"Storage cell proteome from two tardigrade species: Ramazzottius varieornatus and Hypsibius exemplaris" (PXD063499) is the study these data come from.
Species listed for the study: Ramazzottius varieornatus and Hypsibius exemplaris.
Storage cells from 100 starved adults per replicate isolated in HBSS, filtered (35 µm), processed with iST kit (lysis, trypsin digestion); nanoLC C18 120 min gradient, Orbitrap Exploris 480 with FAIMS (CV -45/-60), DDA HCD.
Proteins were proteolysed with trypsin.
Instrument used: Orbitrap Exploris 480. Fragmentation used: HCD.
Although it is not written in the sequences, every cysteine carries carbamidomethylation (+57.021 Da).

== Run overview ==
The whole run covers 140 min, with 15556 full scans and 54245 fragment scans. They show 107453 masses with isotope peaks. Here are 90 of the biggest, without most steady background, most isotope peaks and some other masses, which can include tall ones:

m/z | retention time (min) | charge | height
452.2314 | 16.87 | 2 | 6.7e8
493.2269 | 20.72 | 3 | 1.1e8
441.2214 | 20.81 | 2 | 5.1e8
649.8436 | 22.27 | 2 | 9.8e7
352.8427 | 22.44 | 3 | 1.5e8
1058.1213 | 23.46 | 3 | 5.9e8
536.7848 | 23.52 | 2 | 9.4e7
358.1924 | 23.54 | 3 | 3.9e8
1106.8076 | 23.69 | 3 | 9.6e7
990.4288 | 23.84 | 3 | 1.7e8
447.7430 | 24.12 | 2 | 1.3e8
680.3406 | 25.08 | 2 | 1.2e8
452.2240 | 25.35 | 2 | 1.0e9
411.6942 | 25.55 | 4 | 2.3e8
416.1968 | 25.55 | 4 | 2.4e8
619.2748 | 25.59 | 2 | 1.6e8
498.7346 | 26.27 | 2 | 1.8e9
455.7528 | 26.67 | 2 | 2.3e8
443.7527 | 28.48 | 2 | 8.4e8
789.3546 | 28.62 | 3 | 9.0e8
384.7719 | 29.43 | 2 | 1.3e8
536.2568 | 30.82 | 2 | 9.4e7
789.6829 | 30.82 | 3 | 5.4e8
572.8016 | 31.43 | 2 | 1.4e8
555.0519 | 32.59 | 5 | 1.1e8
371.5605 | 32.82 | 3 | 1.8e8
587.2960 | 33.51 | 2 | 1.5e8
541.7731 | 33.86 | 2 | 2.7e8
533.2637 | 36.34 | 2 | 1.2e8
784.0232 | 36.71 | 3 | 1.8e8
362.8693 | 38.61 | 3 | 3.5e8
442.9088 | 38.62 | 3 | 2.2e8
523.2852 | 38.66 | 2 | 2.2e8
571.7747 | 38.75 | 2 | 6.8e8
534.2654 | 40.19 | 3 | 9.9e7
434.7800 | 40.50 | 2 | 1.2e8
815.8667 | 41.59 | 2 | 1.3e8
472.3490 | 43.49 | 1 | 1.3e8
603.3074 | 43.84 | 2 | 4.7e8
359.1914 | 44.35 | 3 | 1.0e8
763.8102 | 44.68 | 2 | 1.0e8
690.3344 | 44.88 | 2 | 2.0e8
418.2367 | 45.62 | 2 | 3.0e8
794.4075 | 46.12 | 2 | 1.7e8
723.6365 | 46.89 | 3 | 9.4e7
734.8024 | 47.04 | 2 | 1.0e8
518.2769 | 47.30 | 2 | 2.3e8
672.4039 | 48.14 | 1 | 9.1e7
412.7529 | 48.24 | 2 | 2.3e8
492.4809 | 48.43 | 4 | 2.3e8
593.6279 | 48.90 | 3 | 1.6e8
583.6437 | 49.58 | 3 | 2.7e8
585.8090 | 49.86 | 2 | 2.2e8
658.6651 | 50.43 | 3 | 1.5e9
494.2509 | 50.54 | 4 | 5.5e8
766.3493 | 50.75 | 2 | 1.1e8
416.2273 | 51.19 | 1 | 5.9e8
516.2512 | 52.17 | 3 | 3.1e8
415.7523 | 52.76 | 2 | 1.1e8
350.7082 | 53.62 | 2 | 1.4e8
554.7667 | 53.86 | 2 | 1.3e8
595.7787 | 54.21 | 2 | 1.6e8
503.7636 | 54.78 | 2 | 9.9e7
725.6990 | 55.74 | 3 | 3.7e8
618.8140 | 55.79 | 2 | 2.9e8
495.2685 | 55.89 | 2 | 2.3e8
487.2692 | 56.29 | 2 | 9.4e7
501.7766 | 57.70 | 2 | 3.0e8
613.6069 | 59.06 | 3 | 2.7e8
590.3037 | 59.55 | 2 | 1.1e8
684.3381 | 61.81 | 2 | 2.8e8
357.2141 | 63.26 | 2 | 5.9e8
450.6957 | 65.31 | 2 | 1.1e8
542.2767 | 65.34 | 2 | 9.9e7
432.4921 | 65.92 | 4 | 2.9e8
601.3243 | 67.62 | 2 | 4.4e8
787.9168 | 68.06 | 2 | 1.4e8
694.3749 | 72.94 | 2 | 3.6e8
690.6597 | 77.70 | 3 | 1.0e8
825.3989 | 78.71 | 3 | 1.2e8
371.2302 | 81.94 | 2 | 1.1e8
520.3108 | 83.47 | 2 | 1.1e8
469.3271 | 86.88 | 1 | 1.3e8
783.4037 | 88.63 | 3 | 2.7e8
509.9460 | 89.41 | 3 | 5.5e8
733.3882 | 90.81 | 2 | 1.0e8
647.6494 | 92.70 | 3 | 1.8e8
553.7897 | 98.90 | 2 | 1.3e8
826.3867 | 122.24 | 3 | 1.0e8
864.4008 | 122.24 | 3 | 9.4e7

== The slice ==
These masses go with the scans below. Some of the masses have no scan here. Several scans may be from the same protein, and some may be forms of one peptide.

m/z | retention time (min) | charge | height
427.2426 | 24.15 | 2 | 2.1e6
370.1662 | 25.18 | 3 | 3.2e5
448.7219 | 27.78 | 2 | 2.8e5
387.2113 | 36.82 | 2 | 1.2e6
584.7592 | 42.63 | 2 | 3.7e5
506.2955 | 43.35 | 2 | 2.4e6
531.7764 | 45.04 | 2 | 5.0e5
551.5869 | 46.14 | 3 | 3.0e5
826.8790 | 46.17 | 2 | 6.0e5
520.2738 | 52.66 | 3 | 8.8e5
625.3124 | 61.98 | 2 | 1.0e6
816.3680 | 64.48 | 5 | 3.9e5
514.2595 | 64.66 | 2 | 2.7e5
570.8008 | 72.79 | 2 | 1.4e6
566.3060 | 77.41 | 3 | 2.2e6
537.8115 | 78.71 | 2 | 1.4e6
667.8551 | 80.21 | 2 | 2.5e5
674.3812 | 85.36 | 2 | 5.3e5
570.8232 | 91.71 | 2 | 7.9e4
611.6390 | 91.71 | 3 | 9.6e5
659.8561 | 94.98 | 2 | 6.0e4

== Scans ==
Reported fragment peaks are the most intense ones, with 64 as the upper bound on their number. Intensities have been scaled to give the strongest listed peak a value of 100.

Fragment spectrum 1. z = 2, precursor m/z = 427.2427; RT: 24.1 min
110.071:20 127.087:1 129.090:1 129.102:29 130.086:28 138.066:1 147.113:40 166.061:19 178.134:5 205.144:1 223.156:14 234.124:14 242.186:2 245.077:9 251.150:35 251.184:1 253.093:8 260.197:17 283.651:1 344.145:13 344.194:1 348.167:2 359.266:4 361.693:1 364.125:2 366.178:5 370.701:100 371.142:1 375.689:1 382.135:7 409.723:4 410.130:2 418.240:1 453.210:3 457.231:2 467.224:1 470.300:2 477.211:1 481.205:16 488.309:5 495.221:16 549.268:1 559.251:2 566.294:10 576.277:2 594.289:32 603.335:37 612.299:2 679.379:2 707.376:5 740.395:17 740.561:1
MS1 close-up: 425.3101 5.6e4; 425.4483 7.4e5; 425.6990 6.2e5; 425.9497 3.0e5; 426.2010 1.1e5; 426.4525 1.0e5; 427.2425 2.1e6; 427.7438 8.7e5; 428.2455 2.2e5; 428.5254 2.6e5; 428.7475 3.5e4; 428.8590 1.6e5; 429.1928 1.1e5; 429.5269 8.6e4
Match: LHDEVLK (prob. 0.99)
Protein: Small ribosomal subunit protein uS5 (BV898_10615, A0A1W0WJC6, Hypsibius exemplaris)
Interpreted peaks:
| m/z | ion |
|---|---|
| 110.071 | immonium H |
| 129.102 | y1-H2O |
| 130.086 | y1-NH3 |
| 147.113 | y1 |
| 223.156 | a2 |
| 242.186 | y2-H2O |
| 245.077 | internal DE |
| 251.150 | b2 |
| 253.093 | internal HD |
| 260.197 | y2 |
| 344.145 | internal DEV |
| 348.167 | b3-H2O |
| 359.266 | y3 |
| 361.693 | y6-H2O^2 |
| 364.125 | internal HDE-H2O |
| 366.178 | b3 |
| 370.701 | y6^2 |
| 382.135 | internal HDE |
| 418.240 | prec-H2O^2 |
| 457.231 | internal DEVL |
| 467.224 | a4 |
| 470.300 | y4-H2O |
| 477.211 | b4-H2O |
| 481.205 | internal HDEV |
| 488.309 | y4 |
| 495.221 | b4 |
| 566.294 | a5 |
| 576.277 | b5-H2O |
| 594.289 | b5 |
| 603.335 | y5 |
| 679.379 | a6 |
| 707.376 | b6 |
| 740.395 | y6 |

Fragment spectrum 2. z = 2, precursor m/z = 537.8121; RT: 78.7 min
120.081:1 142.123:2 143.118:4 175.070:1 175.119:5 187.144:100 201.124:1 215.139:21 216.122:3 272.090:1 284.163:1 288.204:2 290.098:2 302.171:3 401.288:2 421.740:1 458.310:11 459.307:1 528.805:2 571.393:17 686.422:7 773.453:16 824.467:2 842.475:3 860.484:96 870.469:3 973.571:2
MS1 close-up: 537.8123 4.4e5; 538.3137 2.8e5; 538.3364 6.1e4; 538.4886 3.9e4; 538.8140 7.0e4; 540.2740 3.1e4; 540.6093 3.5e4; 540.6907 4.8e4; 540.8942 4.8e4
Match: TLSSDIGLLR (prob. 0.99)
Protein: Peptidase S1 domain-containing protein (RvY_03745-1, A0A1D1UP58)
Interpreted peaks:
| m/z | ion |
|---|---|
| 175.070 | internal SS |
| 175.119 | y1 |
| 187.144 | a2 |
| 201.124 | internal LS |
| 215.139 | b2 |
| 272.090 | internal SSD-H2O |
| 284.163 | b3-H2O |
| 288.204 | y2 |
| 290.098 | internal SSD |
| 302.171 | b3 |
| 401.288 | y3 |
| 421.740 | y8-H2O^2 |
| 458.310 | y4 |
| 528.805 | prec-H2O^2 |
| 571.393 | y5 |
| 686.422 | y6 |
| 773.453 | y7 |
| 842.475 | y8-H2O |
| 860.484 | y8 |
| 973.571 | y9 |

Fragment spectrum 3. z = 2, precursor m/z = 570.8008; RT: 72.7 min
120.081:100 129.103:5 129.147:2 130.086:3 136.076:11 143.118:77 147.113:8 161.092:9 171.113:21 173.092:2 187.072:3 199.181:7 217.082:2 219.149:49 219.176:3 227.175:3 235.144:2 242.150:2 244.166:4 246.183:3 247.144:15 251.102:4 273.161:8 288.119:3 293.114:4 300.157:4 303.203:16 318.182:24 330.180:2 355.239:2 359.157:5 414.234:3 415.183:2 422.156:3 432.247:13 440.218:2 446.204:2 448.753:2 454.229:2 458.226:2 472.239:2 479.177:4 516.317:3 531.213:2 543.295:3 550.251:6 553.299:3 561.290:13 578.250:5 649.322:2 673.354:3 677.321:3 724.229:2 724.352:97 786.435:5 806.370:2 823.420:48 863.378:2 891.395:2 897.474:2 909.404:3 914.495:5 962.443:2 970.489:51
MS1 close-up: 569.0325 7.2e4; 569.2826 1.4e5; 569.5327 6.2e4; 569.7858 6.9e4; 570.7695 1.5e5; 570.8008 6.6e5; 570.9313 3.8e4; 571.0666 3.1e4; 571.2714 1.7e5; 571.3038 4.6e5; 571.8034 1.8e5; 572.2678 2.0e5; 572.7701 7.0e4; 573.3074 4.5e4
Match: GIFVYEEGVK (prob. 0.99)
Protein: Trifunctional enzyme subunit alpha, mitochondrial (RvY_16935-1, A0A1D1W0A0)
Interpreted peaks:
| m/z | ion |
|---|---|
| 120.081 | immonium F |
| 129.103 | y1-H2O |
| 130.086 | y1-NH3 |
| 136.076 | immonium Y |
| 143.118 | a2 |
| 147.113 | y1 |
| 171.113 | b2 |
| 187.072 | internal EG |
| 219.149 | internal FV-CO |
| 246.183 | y2 |
| 247.144 | internal FV |
| 293.114 | internal YE |
| 303.203 | y3 |
| 318.182 | b3 |
| 414.234 | y4-H2O |
| 415.183 | internal EEGV |
| 422.156 | internal YEE |
| 432.247 | y4 |
| 479.177 | internal YEEG |
| 561.290 | y5 |
| 724.352 | y6 |
| 823.420 | y7 |
| 970.489 | y8 |

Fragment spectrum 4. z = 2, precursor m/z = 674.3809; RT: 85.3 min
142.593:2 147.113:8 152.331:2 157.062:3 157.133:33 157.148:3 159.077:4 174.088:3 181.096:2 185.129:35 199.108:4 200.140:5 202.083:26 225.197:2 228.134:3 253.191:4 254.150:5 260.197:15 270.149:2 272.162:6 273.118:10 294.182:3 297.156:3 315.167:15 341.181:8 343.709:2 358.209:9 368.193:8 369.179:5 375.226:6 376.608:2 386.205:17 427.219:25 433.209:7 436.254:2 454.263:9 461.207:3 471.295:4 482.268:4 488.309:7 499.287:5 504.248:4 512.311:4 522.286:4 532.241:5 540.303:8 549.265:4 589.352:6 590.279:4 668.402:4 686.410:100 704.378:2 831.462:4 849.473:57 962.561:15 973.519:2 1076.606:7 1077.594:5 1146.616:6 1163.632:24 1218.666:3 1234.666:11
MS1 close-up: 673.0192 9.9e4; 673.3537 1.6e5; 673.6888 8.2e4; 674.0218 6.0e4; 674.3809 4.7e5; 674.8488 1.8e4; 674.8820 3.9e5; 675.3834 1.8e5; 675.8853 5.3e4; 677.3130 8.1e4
Match: IASNLYPTLDLK (prob. 0.99)
Protein: Trifunctional enzyme subunit alpha, mitochondrial (RvY_16935-1, A0A1D1W0A0)
Interpreted peaks:
| m/z | ion |
|---|---|
| 147.113 | y1 |
| 157.133 | a2 |
| 159.077 | internal AS |
| 174.088 | internal SN-CO |
| 181.096 | internal PT-H2O |
| 185.129 | b2 |
| 199.108 | internal PT |
| 200.140 | internal NL-CO |
| 202.083 | internal SN |
| 228.134 | internal NL |
| 254.150 | b3-H2O |
| 260.197 | y2 |
| 272.162 | b3 |
| 273.118 | internal ASN |
| 297.156 | internal SNL-H2O |
| 315.167 | internal SNL |
| 343.709 | y6^2 |
| 358.209 | a4 |
| 368.193 | b4-H2O |
| 369.179 | b4-NH3 |
| 375.226 | y3 |
| 386.205 | b4 |
| 427.219 | internal PTLD |
| 471.295 | a5 |
| 482.268 | b5-NH3 |
| 488.309 | y4 |
| 499.287 | b5 |
| 540.303 | internal PTLDL |
| 589.352 | y5 |
| 668.402 | y6-H2O |
| 686.410 | y6 |
| 831.462 | y7-H2O |
| 849.473 | y7 |
| 962.561 | y8 |
| 1076.606 | y9 |
| 1146.616 | y10-NH3 |
| 1163.632 | y10 |
| 1234.666 | y11 |

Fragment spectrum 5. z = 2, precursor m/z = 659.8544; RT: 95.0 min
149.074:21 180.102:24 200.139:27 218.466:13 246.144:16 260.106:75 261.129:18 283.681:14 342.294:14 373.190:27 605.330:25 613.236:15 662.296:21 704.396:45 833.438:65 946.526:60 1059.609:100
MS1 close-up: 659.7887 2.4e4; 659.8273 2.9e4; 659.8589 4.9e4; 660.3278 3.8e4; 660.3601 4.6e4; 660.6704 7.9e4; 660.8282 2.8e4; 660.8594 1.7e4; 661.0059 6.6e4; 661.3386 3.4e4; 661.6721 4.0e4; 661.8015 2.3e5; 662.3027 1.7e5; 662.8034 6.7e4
Match: MQLLEVITTDR (prob. 0.99)
Protein: Trifunctional enzyme subunit alpha, mitochondrial (RvY_16935-1, A0A1D1W0A0)
Interpreted peaks:
| m/z | ion |
|---|---|
| 260.106 | b2 |
| 373.190 | b3 |
| 605.330 | y5 |
| 704.396 | y6 |
| 833.438 | y7 |
| 946.526 | y8 |
| 1059.609 | y9 |

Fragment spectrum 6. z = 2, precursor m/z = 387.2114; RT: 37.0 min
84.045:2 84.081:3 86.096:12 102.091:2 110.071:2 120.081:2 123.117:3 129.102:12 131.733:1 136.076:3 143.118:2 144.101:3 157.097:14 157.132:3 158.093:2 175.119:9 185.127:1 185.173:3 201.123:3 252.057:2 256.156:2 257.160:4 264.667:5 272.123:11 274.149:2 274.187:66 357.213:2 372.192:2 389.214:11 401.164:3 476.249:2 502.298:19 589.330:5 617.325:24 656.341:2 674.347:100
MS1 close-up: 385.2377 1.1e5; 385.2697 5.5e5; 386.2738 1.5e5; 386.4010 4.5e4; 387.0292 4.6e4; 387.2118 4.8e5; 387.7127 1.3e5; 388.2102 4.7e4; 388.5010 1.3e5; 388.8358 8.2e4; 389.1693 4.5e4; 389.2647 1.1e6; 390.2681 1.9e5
Match: VGDIDVR (prob. 0.99)
Protein: Peptidase S1 domain-containing protein (RvY_03745-1, A0A1D1UP58)
Interpreted peaks:
| m/z | ion |
|---|---|
| 86.096 | immonium L/I |
| 129.102 | a2 |
| 157.097 | b2 |
| 158.093 | y1-NH3 |
| 175.119 | y1 |
| 257.160 | y2-NH3 |
| 272.123 | b3 |
| 274.187 | y2 |
| 389.214 | y3 |
| 401.164 | internal GDID |
| 502.298 | y4 |
| 617.325 | y5 |
| 656.341 | y6-H2O |
| 674.347 | y6 |

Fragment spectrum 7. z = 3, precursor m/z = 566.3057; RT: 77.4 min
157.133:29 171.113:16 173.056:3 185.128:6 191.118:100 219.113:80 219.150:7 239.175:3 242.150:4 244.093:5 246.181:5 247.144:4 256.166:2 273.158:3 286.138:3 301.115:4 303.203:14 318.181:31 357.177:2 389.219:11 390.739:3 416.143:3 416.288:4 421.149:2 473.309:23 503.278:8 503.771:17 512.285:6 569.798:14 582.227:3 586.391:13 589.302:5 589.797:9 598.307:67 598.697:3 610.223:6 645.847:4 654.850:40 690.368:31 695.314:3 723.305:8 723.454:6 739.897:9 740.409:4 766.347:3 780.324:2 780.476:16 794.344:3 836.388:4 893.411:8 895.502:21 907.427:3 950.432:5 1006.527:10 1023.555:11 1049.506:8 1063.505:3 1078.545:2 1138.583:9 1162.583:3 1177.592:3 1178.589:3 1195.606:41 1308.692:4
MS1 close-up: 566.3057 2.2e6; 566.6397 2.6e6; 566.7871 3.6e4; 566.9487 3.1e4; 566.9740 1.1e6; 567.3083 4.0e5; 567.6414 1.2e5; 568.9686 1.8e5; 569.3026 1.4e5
Match: AFVAIGDQDGHIGLGVK (prob. 0.99)
Protein: Small ribosomal subunit protein uS5 (BV898_10615, A0A1W0WJC6, Hypsibius exemplaris)
Interpreted peaks:
| m/z | ion |
|---|---|
| 157.133 | internal AI-CO |
| 171.113 | internal VA |
| 173.056 | internal GD |
| 185.128 | internal AI |
| 191.118 | a2 |
| 219.113 | b2 |
| 219.150 | internal FV-CO |
| 242.150 | internal AIG |
| 244.093 | internal DQ |
| 246.181 | y2 |
| 247.144 | internal FV |
| 286.138 | internal IGD |
| 301.115 | internal GDQ |
| 303.203 | y3 |
| 318.181 | b3 |
| 357.177 | internal AIGD |
| 389.219 | b4 |
| 390.739 | y8^2 |
| 416.143 | internal GDQD |
| 416.288 | y4 |
| 473.309 | y5 |
| 503.278 | y10-H2O^2 |
| 503.771 | y10-NH3^2 |
| 512.285 | y10^2 |
| 569.798 | y11^2 |
| 586.391 | y6 |
| 589.302 | y12-H2O^2 |
| 589.797 | y12-NH3^2 |
| 598.307 | y12^2 |
| 645.847 | y13-H2O^2 |
| 654.850 | y13^2 |
| 690.368 | y14^2 |
| 723.454 | y7 |
| 739.897 | y15^2 |
| 780.476 | y8 |
| 895.502 | y9 |
| 1006.527 | y10-NH3 |
| 1023.555 | y10 |
| 1138.583 | y11 |
| 1177.592 | y12-H2O |
| 1178.589 | y12-NH3 |
| 1195.606 | y12 |
| 1308.692 | y13 |

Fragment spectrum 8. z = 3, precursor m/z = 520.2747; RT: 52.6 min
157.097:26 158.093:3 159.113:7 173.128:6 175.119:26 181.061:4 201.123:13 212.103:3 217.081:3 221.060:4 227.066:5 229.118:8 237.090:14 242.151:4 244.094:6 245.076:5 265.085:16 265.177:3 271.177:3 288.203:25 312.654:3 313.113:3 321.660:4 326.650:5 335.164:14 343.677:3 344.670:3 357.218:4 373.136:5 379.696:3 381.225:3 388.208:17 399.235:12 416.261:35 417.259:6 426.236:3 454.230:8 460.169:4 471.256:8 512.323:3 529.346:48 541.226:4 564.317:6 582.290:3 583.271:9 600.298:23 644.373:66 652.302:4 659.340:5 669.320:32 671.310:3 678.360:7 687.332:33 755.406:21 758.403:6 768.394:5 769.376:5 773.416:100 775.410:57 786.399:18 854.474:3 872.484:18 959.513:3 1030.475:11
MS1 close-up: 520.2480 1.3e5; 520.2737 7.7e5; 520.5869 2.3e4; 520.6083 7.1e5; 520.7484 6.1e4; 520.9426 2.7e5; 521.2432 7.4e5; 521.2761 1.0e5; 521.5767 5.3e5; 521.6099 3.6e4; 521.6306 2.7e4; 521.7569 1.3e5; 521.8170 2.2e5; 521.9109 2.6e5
Match: KVENESVEDLQLR (prob. 0.99)
Protein: Trifunctional enzyme subunit alpha, mitochondrial (RvY_16935-1, A0A1D1W0A0)
Interpreted peaks:
| m/z | ion |
|---|---|
| 158.093 | y1-NH3 |
| 175.119 | y1 |
| 201.123 | internal VE-CO |
| 217.081 | internal ES |
| 227.066 | internal ED-H2O |
| 229.118 | internal VE |
| 242.151 | internal LQ |
| 244.094 | internal EN |
| 245.076 | internal ED |
| 265.177 | y4^2 |
| 271.177 | y2-NH3 |
| 288.203 | y2 |
| 335.164 | b6-H2O^2 |
| 373.136 | internal ENE |
| 399.235 | y3-NH3 |
| 416.261 | y3 |
| 454.230 | b4-NH3 |
| 460.169 | internal ENES |
| 471.256 | b4 |
| 512.323 | y4-NH3 |
| 529.346 | y4 |
| 582.290 | b5-H2O |
| 583.271 | b5-NH3 |
| 600.298 | b5 |
| 644.373 | y5 |
| 659.340 | a6 |
| 669.320 | b6-H2O |
| 687.332 | b6 |
| 755.406 | y6-H2O |
| 758.403 | a7 |
| 768.394 | b7-H2O |
| 769.376 | b7-NH3 |
| 773.416 | y6 |
| 786.399 | b7 |
| 854.474 | y7-H2O |
| 872.484 | y7 |
| 959.513 | y8 |
| 1030.475 | b9 |

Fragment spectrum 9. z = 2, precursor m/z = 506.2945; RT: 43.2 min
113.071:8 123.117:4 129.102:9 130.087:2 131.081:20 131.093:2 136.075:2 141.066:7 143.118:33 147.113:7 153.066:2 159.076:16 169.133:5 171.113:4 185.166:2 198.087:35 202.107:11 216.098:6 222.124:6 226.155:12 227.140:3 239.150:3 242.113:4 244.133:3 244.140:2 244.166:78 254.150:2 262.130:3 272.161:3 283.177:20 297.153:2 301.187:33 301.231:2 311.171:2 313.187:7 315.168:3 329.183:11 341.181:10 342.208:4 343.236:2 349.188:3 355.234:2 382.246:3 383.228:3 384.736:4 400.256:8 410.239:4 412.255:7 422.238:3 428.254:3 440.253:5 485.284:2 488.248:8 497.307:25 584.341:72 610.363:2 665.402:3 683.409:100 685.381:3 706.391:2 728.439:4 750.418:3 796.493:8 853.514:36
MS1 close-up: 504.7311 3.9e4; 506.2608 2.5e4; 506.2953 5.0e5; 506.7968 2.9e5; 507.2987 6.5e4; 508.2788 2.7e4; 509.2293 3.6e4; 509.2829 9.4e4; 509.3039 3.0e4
Match: GTGIVSGPVPK (prob. 0.98)
Protein: Small ribosomal subunit protein uS5 (BV898_10615, A0A1W0WJC6, Hypsibius exemplaris)
Interpreted peaks:
| m/z | ion |
|---|---|
| 129.102 | y1-H2O |
| 130.087 | y1-NH3 |
| 131.081 | a2 |
| 141.066 | b2-H2O |
| 143.118 | internal GI-CO |
| 147.113 | y1 |
| 159.076 | b2 |
| 171.113 | internal GI |
| 198.087 | b3-H2O |
| 216.098 | b3 |
| 226.155 | y2-H2O |
| 227.140 | y2-NH3 |
| 242.113 | internal SGP |
| 244.166 | y2 |
| 254.150 | internal GPV |
| 272.161 | internal TGI |
| 301.187 | a4 |
| 311.171 | b4-H2O |
| 329.183 | b4 |
| 341.181 | internal VSGP |
| 342.208 | y7^2 |
| 343.236 | y3 |
| 400.256 | a5 |
| 410.239 | b5-H2O |
| 428.254 | b5 |
| 497.307 | y5 |
| 584.341 | y6 |
| 665.402 | y7-H2O |
| 683.409 | y7 |
| 750.418 | b9-H2O |
| 796.493 | y8 |
| 853.514 | y9 |

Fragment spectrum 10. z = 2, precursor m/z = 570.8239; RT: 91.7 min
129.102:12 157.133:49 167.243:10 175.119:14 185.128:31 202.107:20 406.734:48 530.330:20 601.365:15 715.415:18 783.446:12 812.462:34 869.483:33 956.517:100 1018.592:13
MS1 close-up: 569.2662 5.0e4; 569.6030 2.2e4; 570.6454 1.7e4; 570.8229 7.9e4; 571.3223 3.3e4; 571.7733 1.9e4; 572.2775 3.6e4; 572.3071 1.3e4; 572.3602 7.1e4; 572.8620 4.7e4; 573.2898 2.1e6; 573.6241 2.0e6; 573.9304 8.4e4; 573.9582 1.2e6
Match: ALSGPNAEILR (prob. 0.99)
Protein: Peptidase S1 domain-containing protein (RvY_03745-1, A0A1D1UP58)
Interpreted peaks:
| m/z | ion |
|---|---|
| 157.133 | a2 |
| 175.119 | y1 |
| 185.128 | b2 |
| 406.734 | y7^2 |
| 530.330 | y4 |
| 601.365 | y5 |
| 715.415 | y6 |
| 812.462 | y7 |
| 869.483 | y8 |
| 956.517 | y9 |

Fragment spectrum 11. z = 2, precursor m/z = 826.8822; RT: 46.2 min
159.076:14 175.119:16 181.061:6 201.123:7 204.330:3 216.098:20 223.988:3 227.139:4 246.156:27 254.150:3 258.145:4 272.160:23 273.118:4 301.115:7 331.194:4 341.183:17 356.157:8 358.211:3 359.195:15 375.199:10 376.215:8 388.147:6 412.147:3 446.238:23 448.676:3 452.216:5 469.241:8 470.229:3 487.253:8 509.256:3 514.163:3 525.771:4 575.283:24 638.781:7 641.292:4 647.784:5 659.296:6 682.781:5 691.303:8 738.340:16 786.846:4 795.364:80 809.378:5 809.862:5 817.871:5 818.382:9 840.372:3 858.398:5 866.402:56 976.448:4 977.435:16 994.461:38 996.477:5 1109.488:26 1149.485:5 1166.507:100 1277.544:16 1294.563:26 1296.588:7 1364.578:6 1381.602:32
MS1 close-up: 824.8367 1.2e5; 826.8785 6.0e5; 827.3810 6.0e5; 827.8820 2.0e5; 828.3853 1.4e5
Match: TGLSQGDQAGYEAEAR (prob. 0.99)
Protein: Trifunctional enzyme subunit alpha, mitochondrial (RvY_16935-1, A0A1D1W0A0)
Interpreted peaks:
| m/z | ion |
|---|---|
| 159.076 | b2 |
| 175.119 | y1 |
| 201.123 | internal LS |
| 216.098 | internal SQ |
| 246.156 | y2 |
| 254.150 | b3-H2O |
| 258.145 | internal GLS |
| 272.160 | b3 |
| 273.118 | internal SQG |
| 301.115 | internal QGD |
| 341.183 | b4-H2O |
| 359.195 | b4 |
| 375.199 | y3 |
| 388.147 | internal SQGD |
| 446.238 | y4 |
| 469.241 | b5-H2O |
| 470.229 | b5-NH3 |
| 487.253 | b5 |
| 575.283 | y5 |
| 638.781 | y12-H2O^2 |
| 641.292 | b7-H2O |
| 647.784 | y12^2 |
| 659.296 | b7 |
| 691.303 | y13^2 |
| 738.340 | y6 |
| 795.364 | y7 |
| 817.871 | prec-H2O^2 |
| 858.398 | b9 |
| 866.402 | y8 |
| 976.448 | y9-H2O |
| 977.435 | y9-NH3 |
| 994.461 | y9 |
| 1109.488 | y10 |
| 1149.485 | y11-NH3 |
| 1166.507 | y11 |
| 1277.544 | y12-NH3 |
| 1294.563 | y12 |
| 1364.578 | y13-NH3 |
| 1381.602 | y13 |

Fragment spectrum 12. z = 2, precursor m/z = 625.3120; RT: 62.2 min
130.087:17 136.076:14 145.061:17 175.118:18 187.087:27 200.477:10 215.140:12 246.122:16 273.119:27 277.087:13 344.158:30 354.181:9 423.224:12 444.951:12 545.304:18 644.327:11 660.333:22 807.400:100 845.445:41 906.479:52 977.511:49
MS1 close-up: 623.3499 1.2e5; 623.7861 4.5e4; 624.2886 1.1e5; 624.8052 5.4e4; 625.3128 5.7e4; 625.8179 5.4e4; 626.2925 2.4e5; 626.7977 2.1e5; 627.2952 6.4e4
Match: SGQAVFDQIER (prob. 0.99)
Protein: Trifunctional enzyme subunit alpha, mitochondrial (RvY_16935-1, A0A1D1W0A0)
Interpreted peaks:
| m/z | ion |
|---|---|
| 145.061 | b2 |
| 175.118 | y1 |
| 273.119 | b3 |
| 344.158 | b4 |
| 545.304 | y4 |
| 660.333 | y5 |
| 807.400 | y6 |
| 906.479 | y7 |
| 977.511 | y8 |

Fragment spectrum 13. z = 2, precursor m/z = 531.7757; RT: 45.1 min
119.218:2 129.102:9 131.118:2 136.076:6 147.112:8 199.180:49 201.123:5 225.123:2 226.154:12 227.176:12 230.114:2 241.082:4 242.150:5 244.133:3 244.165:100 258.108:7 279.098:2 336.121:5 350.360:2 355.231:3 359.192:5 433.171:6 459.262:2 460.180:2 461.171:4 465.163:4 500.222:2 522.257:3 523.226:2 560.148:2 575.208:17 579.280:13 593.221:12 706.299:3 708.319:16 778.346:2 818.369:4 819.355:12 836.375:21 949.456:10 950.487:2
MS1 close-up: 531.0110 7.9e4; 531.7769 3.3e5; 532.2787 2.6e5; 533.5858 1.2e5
Match: LLQEGYDPK (prob. 0.99)
Protein: Trifunctional enzyme subunit alpha, mitochondrial (RvY_16935-1, A0A1D1W0A0)
Interpreted peaks:
| m/z | ion |
|---|---|
| 129.102 | y1-H2O |
| 136.076 | immonium Y |
| 147.112 | y1 |
| 199.180 | a2 |
| 226.154 | y2-H2O |
| 227.176 | b2 |
| 230.114 | internal QE-CO |
| 242.150 | internal LQ |
| 244.165 | y2 |
| 258.108 | internal QE |
| 279.098 | internal YD |
| 336.121 | internal GYD |
| 355.231 | b3 |
| 359.192 | y3 |
| 433.171 | internal GYDP |
| 465.163 | internal EGYD |
| 522.257 | y4 |
| 579.280 | y5 |
| 708.319 | y6 |
| 818.369 | y7-H2O |
| 819.355 | y7-NH3 |
| 836.375 | y7 |
| 949.456 | y8 |

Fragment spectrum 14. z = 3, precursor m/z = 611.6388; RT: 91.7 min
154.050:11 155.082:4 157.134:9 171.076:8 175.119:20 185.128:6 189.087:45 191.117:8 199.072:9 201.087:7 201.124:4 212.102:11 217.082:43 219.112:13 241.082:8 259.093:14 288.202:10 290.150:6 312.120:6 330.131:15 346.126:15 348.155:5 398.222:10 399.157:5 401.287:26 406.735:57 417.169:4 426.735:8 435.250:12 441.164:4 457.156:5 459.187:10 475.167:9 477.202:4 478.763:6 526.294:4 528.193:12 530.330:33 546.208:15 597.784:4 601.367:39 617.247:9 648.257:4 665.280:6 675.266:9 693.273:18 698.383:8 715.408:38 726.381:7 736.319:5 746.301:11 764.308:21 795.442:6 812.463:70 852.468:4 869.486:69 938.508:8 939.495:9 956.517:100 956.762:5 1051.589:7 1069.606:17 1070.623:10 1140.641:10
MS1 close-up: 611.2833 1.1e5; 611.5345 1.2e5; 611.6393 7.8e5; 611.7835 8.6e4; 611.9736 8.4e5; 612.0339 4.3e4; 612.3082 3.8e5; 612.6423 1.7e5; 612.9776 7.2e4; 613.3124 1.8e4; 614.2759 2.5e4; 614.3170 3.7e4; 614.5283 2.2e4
Relative to scan 10, the neutral mass is about 692.26 Da heavier. The two peak together, so the shorter may have broken off the longer in the ion source. The peaks in common include that scan's y1, y4, y5, y6, y7, y7^2, y8 and y9.
Match: SEEEAFALSGPNAEILR (prob. 0.99)
Protein: Peptidase S1 domain-containing protein (RvY_03745-1, A0A1D1UP58)
Interpreted peaks:
| m/z | ion |
|---|---|
| 155.082 | internal GP |
| 157.134 | internal AL-CO |
| 175.119 | y1 |
| 185.128 | internal AL |
| 189.087 | a2 |
| 191.117 | internal AF-CO |
| 199.072 | b2-H2O |
| 201.087 | internal EA |
| 201.124 | internal LS |
| 212.102 | internal PN |
| 217.082 | b2 |
| 219.112 | internal AF |
| 241.082 | internal EE-H2O |
| 259.093 | internal EE |
| 288.202 | y2 |
| 290.150 | internal AFA |
| 312.120 | internal EEA-H2O |
| 330.131 | internal EEA |
| 346.126 | b3 |
| 348.155 | internal EAF |
| 398.222 | y7-NH3^2 |
| 401.287 | y3 |
| 406.735 | y7^2 |
| 426.735 | y8-NH3^2 |
| 435.250 | y8^2 |
| 457.156 | b4-H2O |
| 475.167 | b4 |
| 477.202 | internal EEAF |
| 478.763 | y9^2 |
| 526.294 | y10-H2O^2 |
| 528.193 | b5-H2O |
| 530.330 | y4 |
| 546.208 | b5 |
| 601.367 | y5 |
| 665.280 | a6 |
| 675.266 | b6-H2O |
| 693.273 | b6 |
| 698.383 | y6-NH3 |
| 715.408 | y6 |
| 736.319 | a7 |
| 746.301 | b7-H2O |
| 764.308 | b7 |
| 795.442 | y7-NH3 |
| 812.463 | y7 |
| 869.486 | y8 |
| 938.508 | y9-H2O |
| 939.495 | y9-NH3 |
| 956.517 | y9 |
| 1051.589 | y10-H2O |
| 1069.606 | y10 |
| 1140.641 | y11 |

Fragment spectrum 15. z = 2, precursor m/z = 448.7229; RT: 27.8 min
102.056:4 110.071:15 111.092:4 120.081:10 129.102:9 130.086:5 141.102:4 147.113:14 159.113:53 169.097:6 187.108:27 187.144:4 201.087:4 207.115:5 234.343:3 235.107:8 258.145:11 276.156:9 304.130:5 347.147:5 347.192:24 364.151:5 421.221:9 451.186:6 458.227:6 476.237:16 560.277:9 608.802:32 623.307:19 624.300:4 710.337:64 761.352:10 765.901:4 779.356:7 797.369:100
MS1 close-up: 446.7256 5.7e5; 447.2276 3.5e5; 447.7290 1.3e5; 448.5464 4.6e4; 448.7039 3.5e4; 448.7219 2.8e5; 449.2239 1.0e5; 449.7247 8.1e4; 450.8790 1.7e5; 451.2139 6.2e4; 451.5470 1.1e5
Match: VSSFEAEK (prob. 0.99)
Protein: Trifunctional enzyme subunit alpha, mitochondrial (RvY_16935-1, A0A1D1W0A0)
Interpreted peaks:
| m/z | ion |
|---|---|
| 102.056 | immonium E |
| 120.081 | immonium F |
| 129.102 | y1-H2O |
| 130.086 | y1-NH3 |
| 147.113 | y1 |
| 159.113 | a2 |
| 169.097 | b2-H2O |
| 187.108 | b2 |
| 201.087 | internal EA |
| 207.115 | internal SF-CO |
| 235.107 | internal SF |
| 258.145 | y2-H2O |
| 276.156 | y2 |
| 347.192 | y3 |
| 364.151 | internal SFE |
| 451.186 | internal SSFE |
| 458.227 | y4-H2O |
| 476.237 | y4 |
| 623.307 | y5 |
| 710.337 | y6 |
| 779.356 | y7-H2O |
| 797.369 | y7 |

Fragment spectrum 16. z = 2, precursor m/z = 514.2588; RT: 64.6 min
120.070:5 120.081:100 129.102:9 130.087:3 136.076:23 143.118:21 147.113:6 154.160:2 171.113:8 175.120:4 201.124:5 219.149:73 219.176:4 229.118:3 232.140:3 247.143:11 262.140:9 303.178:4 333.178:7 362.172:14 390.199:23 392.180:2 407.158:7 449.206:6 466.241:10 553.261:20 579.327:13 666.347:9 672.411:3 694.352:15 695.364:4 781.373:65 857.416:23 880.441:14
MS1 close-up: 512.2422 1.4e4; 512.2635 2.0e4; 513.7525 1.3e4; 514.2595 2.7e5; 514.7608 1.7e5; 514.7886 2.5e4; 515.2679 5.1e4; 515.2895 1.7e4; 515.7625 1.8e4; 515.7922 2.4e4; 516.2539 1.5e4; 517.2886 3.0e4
Match: FVDLYGADK (prob. 0.99)
Protein: Trifunctional enzyme subunit alpha, mitochondrial (RvY_16935-1, A0A1D1W0A0)
Interpreted peaks:
| m/z | ion |
|---|---|
| 120.081 | immonium F |
| 129.102 | y1-H2O |
| 130.087 | y1-NH3 |
| 136.076 | immonium Y |
| 147.113 | y1 |
| 201.124 | internal DL-CO |
| 219.149 | a2 |
| 229.118 | internal DL |
| 247.143 | b2 |
| 262.140 | y2 |
| 333.178 | y3 |
| 362.172 | b3 |
| 390.199 | y4 |
| 392.180 | internal DLY |
| 407.158 | internal YGAD |
| 449.206 | internal DLYG |
| 553.261 | y5 |
| 666.347 | y6 |
| 781.373 | y7 |
| 880.441 | y8 |

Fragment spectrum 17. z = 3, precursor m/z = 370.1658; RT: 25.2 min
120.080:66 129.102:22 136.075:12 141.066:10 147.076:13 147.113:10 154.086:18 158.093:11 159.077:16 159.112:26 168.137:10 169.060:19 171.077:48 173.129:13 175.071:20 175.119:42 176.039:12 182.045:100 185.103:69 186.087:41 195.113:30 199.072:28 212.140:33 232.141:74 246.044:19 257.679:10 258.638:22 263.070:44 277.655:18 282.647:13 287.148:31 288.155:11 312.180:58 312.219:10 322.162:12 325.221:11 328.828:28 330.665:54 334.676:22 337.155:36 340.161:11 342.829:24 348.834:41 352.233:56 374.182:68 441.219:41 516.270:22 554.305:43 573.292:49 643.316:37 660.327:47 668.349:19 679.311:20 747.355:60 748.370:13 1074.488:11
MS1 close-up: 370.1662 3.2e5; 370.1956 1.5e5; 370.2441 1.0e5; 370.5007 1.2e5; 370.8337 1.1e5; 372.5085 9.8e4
Match: DM[+15.9949]VSSGFHGR (prob. 0.99)
Protein: Trifunctional enzyme subunit alpha, mitochondrial (RvY_16935-1, A0A1D1W0A0)
Interpreted peaks:
| m/z | ion |
|---|---|
| 120.080 | immonium F |
| 158.093 | y1-NH3 |
| 175.119 | y1 |
| 185.103 | y3^2 |
| 199.072 | b2-CH4SO |
| 232.141 | y2 |
| 258.638 | y4^2 |
| 263.070 | b2 |
| 287.148 | y5^2 |
| 330.665 | y6^2 |
| 348.834 | prec-CH4SO^3 |
| 374.182 | y7^2 |
| 516.270 | y4 |
| 573.292 | y5 |
| 660.327 | y6 |
| 747.355 | y7 |

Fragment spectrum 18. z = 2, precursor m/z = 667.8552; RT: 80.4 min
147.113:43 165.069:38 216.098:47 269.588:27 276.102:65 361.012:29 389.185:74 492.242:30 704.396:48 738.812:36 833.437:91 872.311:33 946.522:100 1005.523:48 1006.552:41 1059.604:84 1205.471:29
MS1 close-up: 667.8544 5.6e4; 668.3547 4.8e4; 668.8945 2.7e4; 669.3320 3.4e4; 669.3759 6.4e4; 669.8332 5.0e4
Compared with scan 5, the neutral mass is about 16.00 Da heavier. Recurring here: that scan's y6, y7, y8 and y9. Moved by the same mass: scan 5's b2 to 276.102, b3 to 389.185.
Match: M[+15.9949]QLLEVITTDR (prob. 0.99)
Protein: Trifunctional enzyme subunit alpha, mitochondrial (RvY_16935-1, A0A1D1W0A0)
Interpreted peaks:
| m/z | ion |
|---|---|
| 276.102 | b2 |
| 389.185 | b3 |
| 492.242 | y4 |
| 704.396 | y6 |
| 833.437 | y7 |
| 946.522 | y8 |
| 1059.604 | y9 |

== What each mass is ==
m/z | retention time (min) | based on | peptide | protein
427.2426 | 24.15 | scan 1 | LHDEVLK | Small ribosomal subunit protein uS5 (A0A1W0WJC6)
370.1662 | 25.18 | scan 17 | DM[+15.9949]VSSGFHGR | Trifunctional enzyme subunit alpha, mitochondrial (A0A1D1W0A0)
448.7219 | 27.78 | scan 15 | VSSFEAEK | Trifunctional enzyme subunit alpha, mitochondrial (A0A1D1W0A0)
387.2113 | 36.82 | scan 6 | VGDIDVR | Peptidase S1 domain-containing protein (A0A1D1UP58)
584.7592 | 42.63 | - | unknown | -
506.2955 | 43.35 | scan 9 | GTGIVSGPVPK | Small ribosomal subunit protein uS5 (A0A1W0WJC6)
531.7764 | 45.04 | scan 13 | LLQEGYDPK | Trifunctional enzyme subunit alpha, mitochondrial (A0A1D1W0A0)
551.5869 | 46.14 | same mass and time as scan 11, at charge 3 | TGLSQGDQAGYEAEAR | Trifunctional enzyme subunit alpha, mitochondrial (A0A1D1W0A0)
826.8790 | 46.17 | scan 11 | TGLSQGDQAGYEAEAR | Trifunctional enzyme subunit alpha, mitochondrial (A0A1D1W0A0)
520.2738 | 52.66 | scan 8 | KVENESVEDLQLR | Trifunctional enzyme subunit alpha, mitochondrial (A0A1D1W0A0)
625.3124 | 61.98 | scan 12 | SGQAVFDQIER | Trifunctional enzyme subunit alpha, mitochondrial (A0A1D1W0A0)
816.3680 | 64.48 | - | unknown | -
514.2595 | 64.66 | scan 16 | FVDLYGADK | Trifunctional enzyme subunit alpha, mitochondrial (A0A1D1W0A0)
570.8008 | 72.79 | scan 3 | GIFVYEEGVK | Trifunctional enzyme subunit alpha, mitochondrial (A0A1D1W0A0)
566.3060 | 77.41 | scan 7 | AFVAIGDQDGHIGLGVK | Small ribosomal subunit protein uS5 (A0A1W0WJC6)
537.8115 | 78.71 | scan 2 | TLSSDIGLLR | Peptidase S1 domain-containing protein (A0A1D1UP58)
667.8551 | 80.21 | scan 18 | M[+15.9949]QLLEVITTDR | Trifunctional enzyme subunit alpha, mitochondrial (A0A1D1W0A0)
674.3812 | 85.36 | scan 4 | IASNLYPTLDLK | Trifunctional enzyme subunit alpha, mitochondrial (A0A1D1W0A0)
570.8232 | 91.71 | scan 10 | ALSGPNAEILR | Peptidase S1 domain-containing protein (A0A1D1UP58)
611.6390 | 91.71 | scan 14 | SEEEAFALSGPNAEILR | Peptidase S1 domain-containing protein (A0A1D1UP58)
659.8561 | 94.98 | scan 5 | MQLLEVITTDR | Trifunctional enzyme subunit alpha, mitochondrial (A0A1D1W0A0)

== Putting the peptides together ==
- Scans 1, 7 and 9: 3 peptides of Small ribosomal subunit protein uS5 (BV898_10615, A0A1W0WJC6, Hypsibius exemplaris). These scans cover residues 95-101, 119-135 and 194-204 of its 276 residues.
- Scans 2, 6, 10 and 14: 4 peptides of Peptidase S1 domain-containing protein (RvY_03745-1, A0A1D1UP58). These scans cover residues 1183-1189, 1220-1229 and 1275-1291 of its 1395 residues.
- Scans 3, 4, 5, 8, 11, 12, 13, 15, 16, 17 and 18: 10 peptides of Trifunctional enzyme subunit alpha, mitochondrial (RvY_16935-1, A0A1D1W0A0). These scans cover residues 138-148, 326-341, 433-452, 522-532, 577-585, 637-646, 651-660, 680-692 and 736-744 of its 801 residues.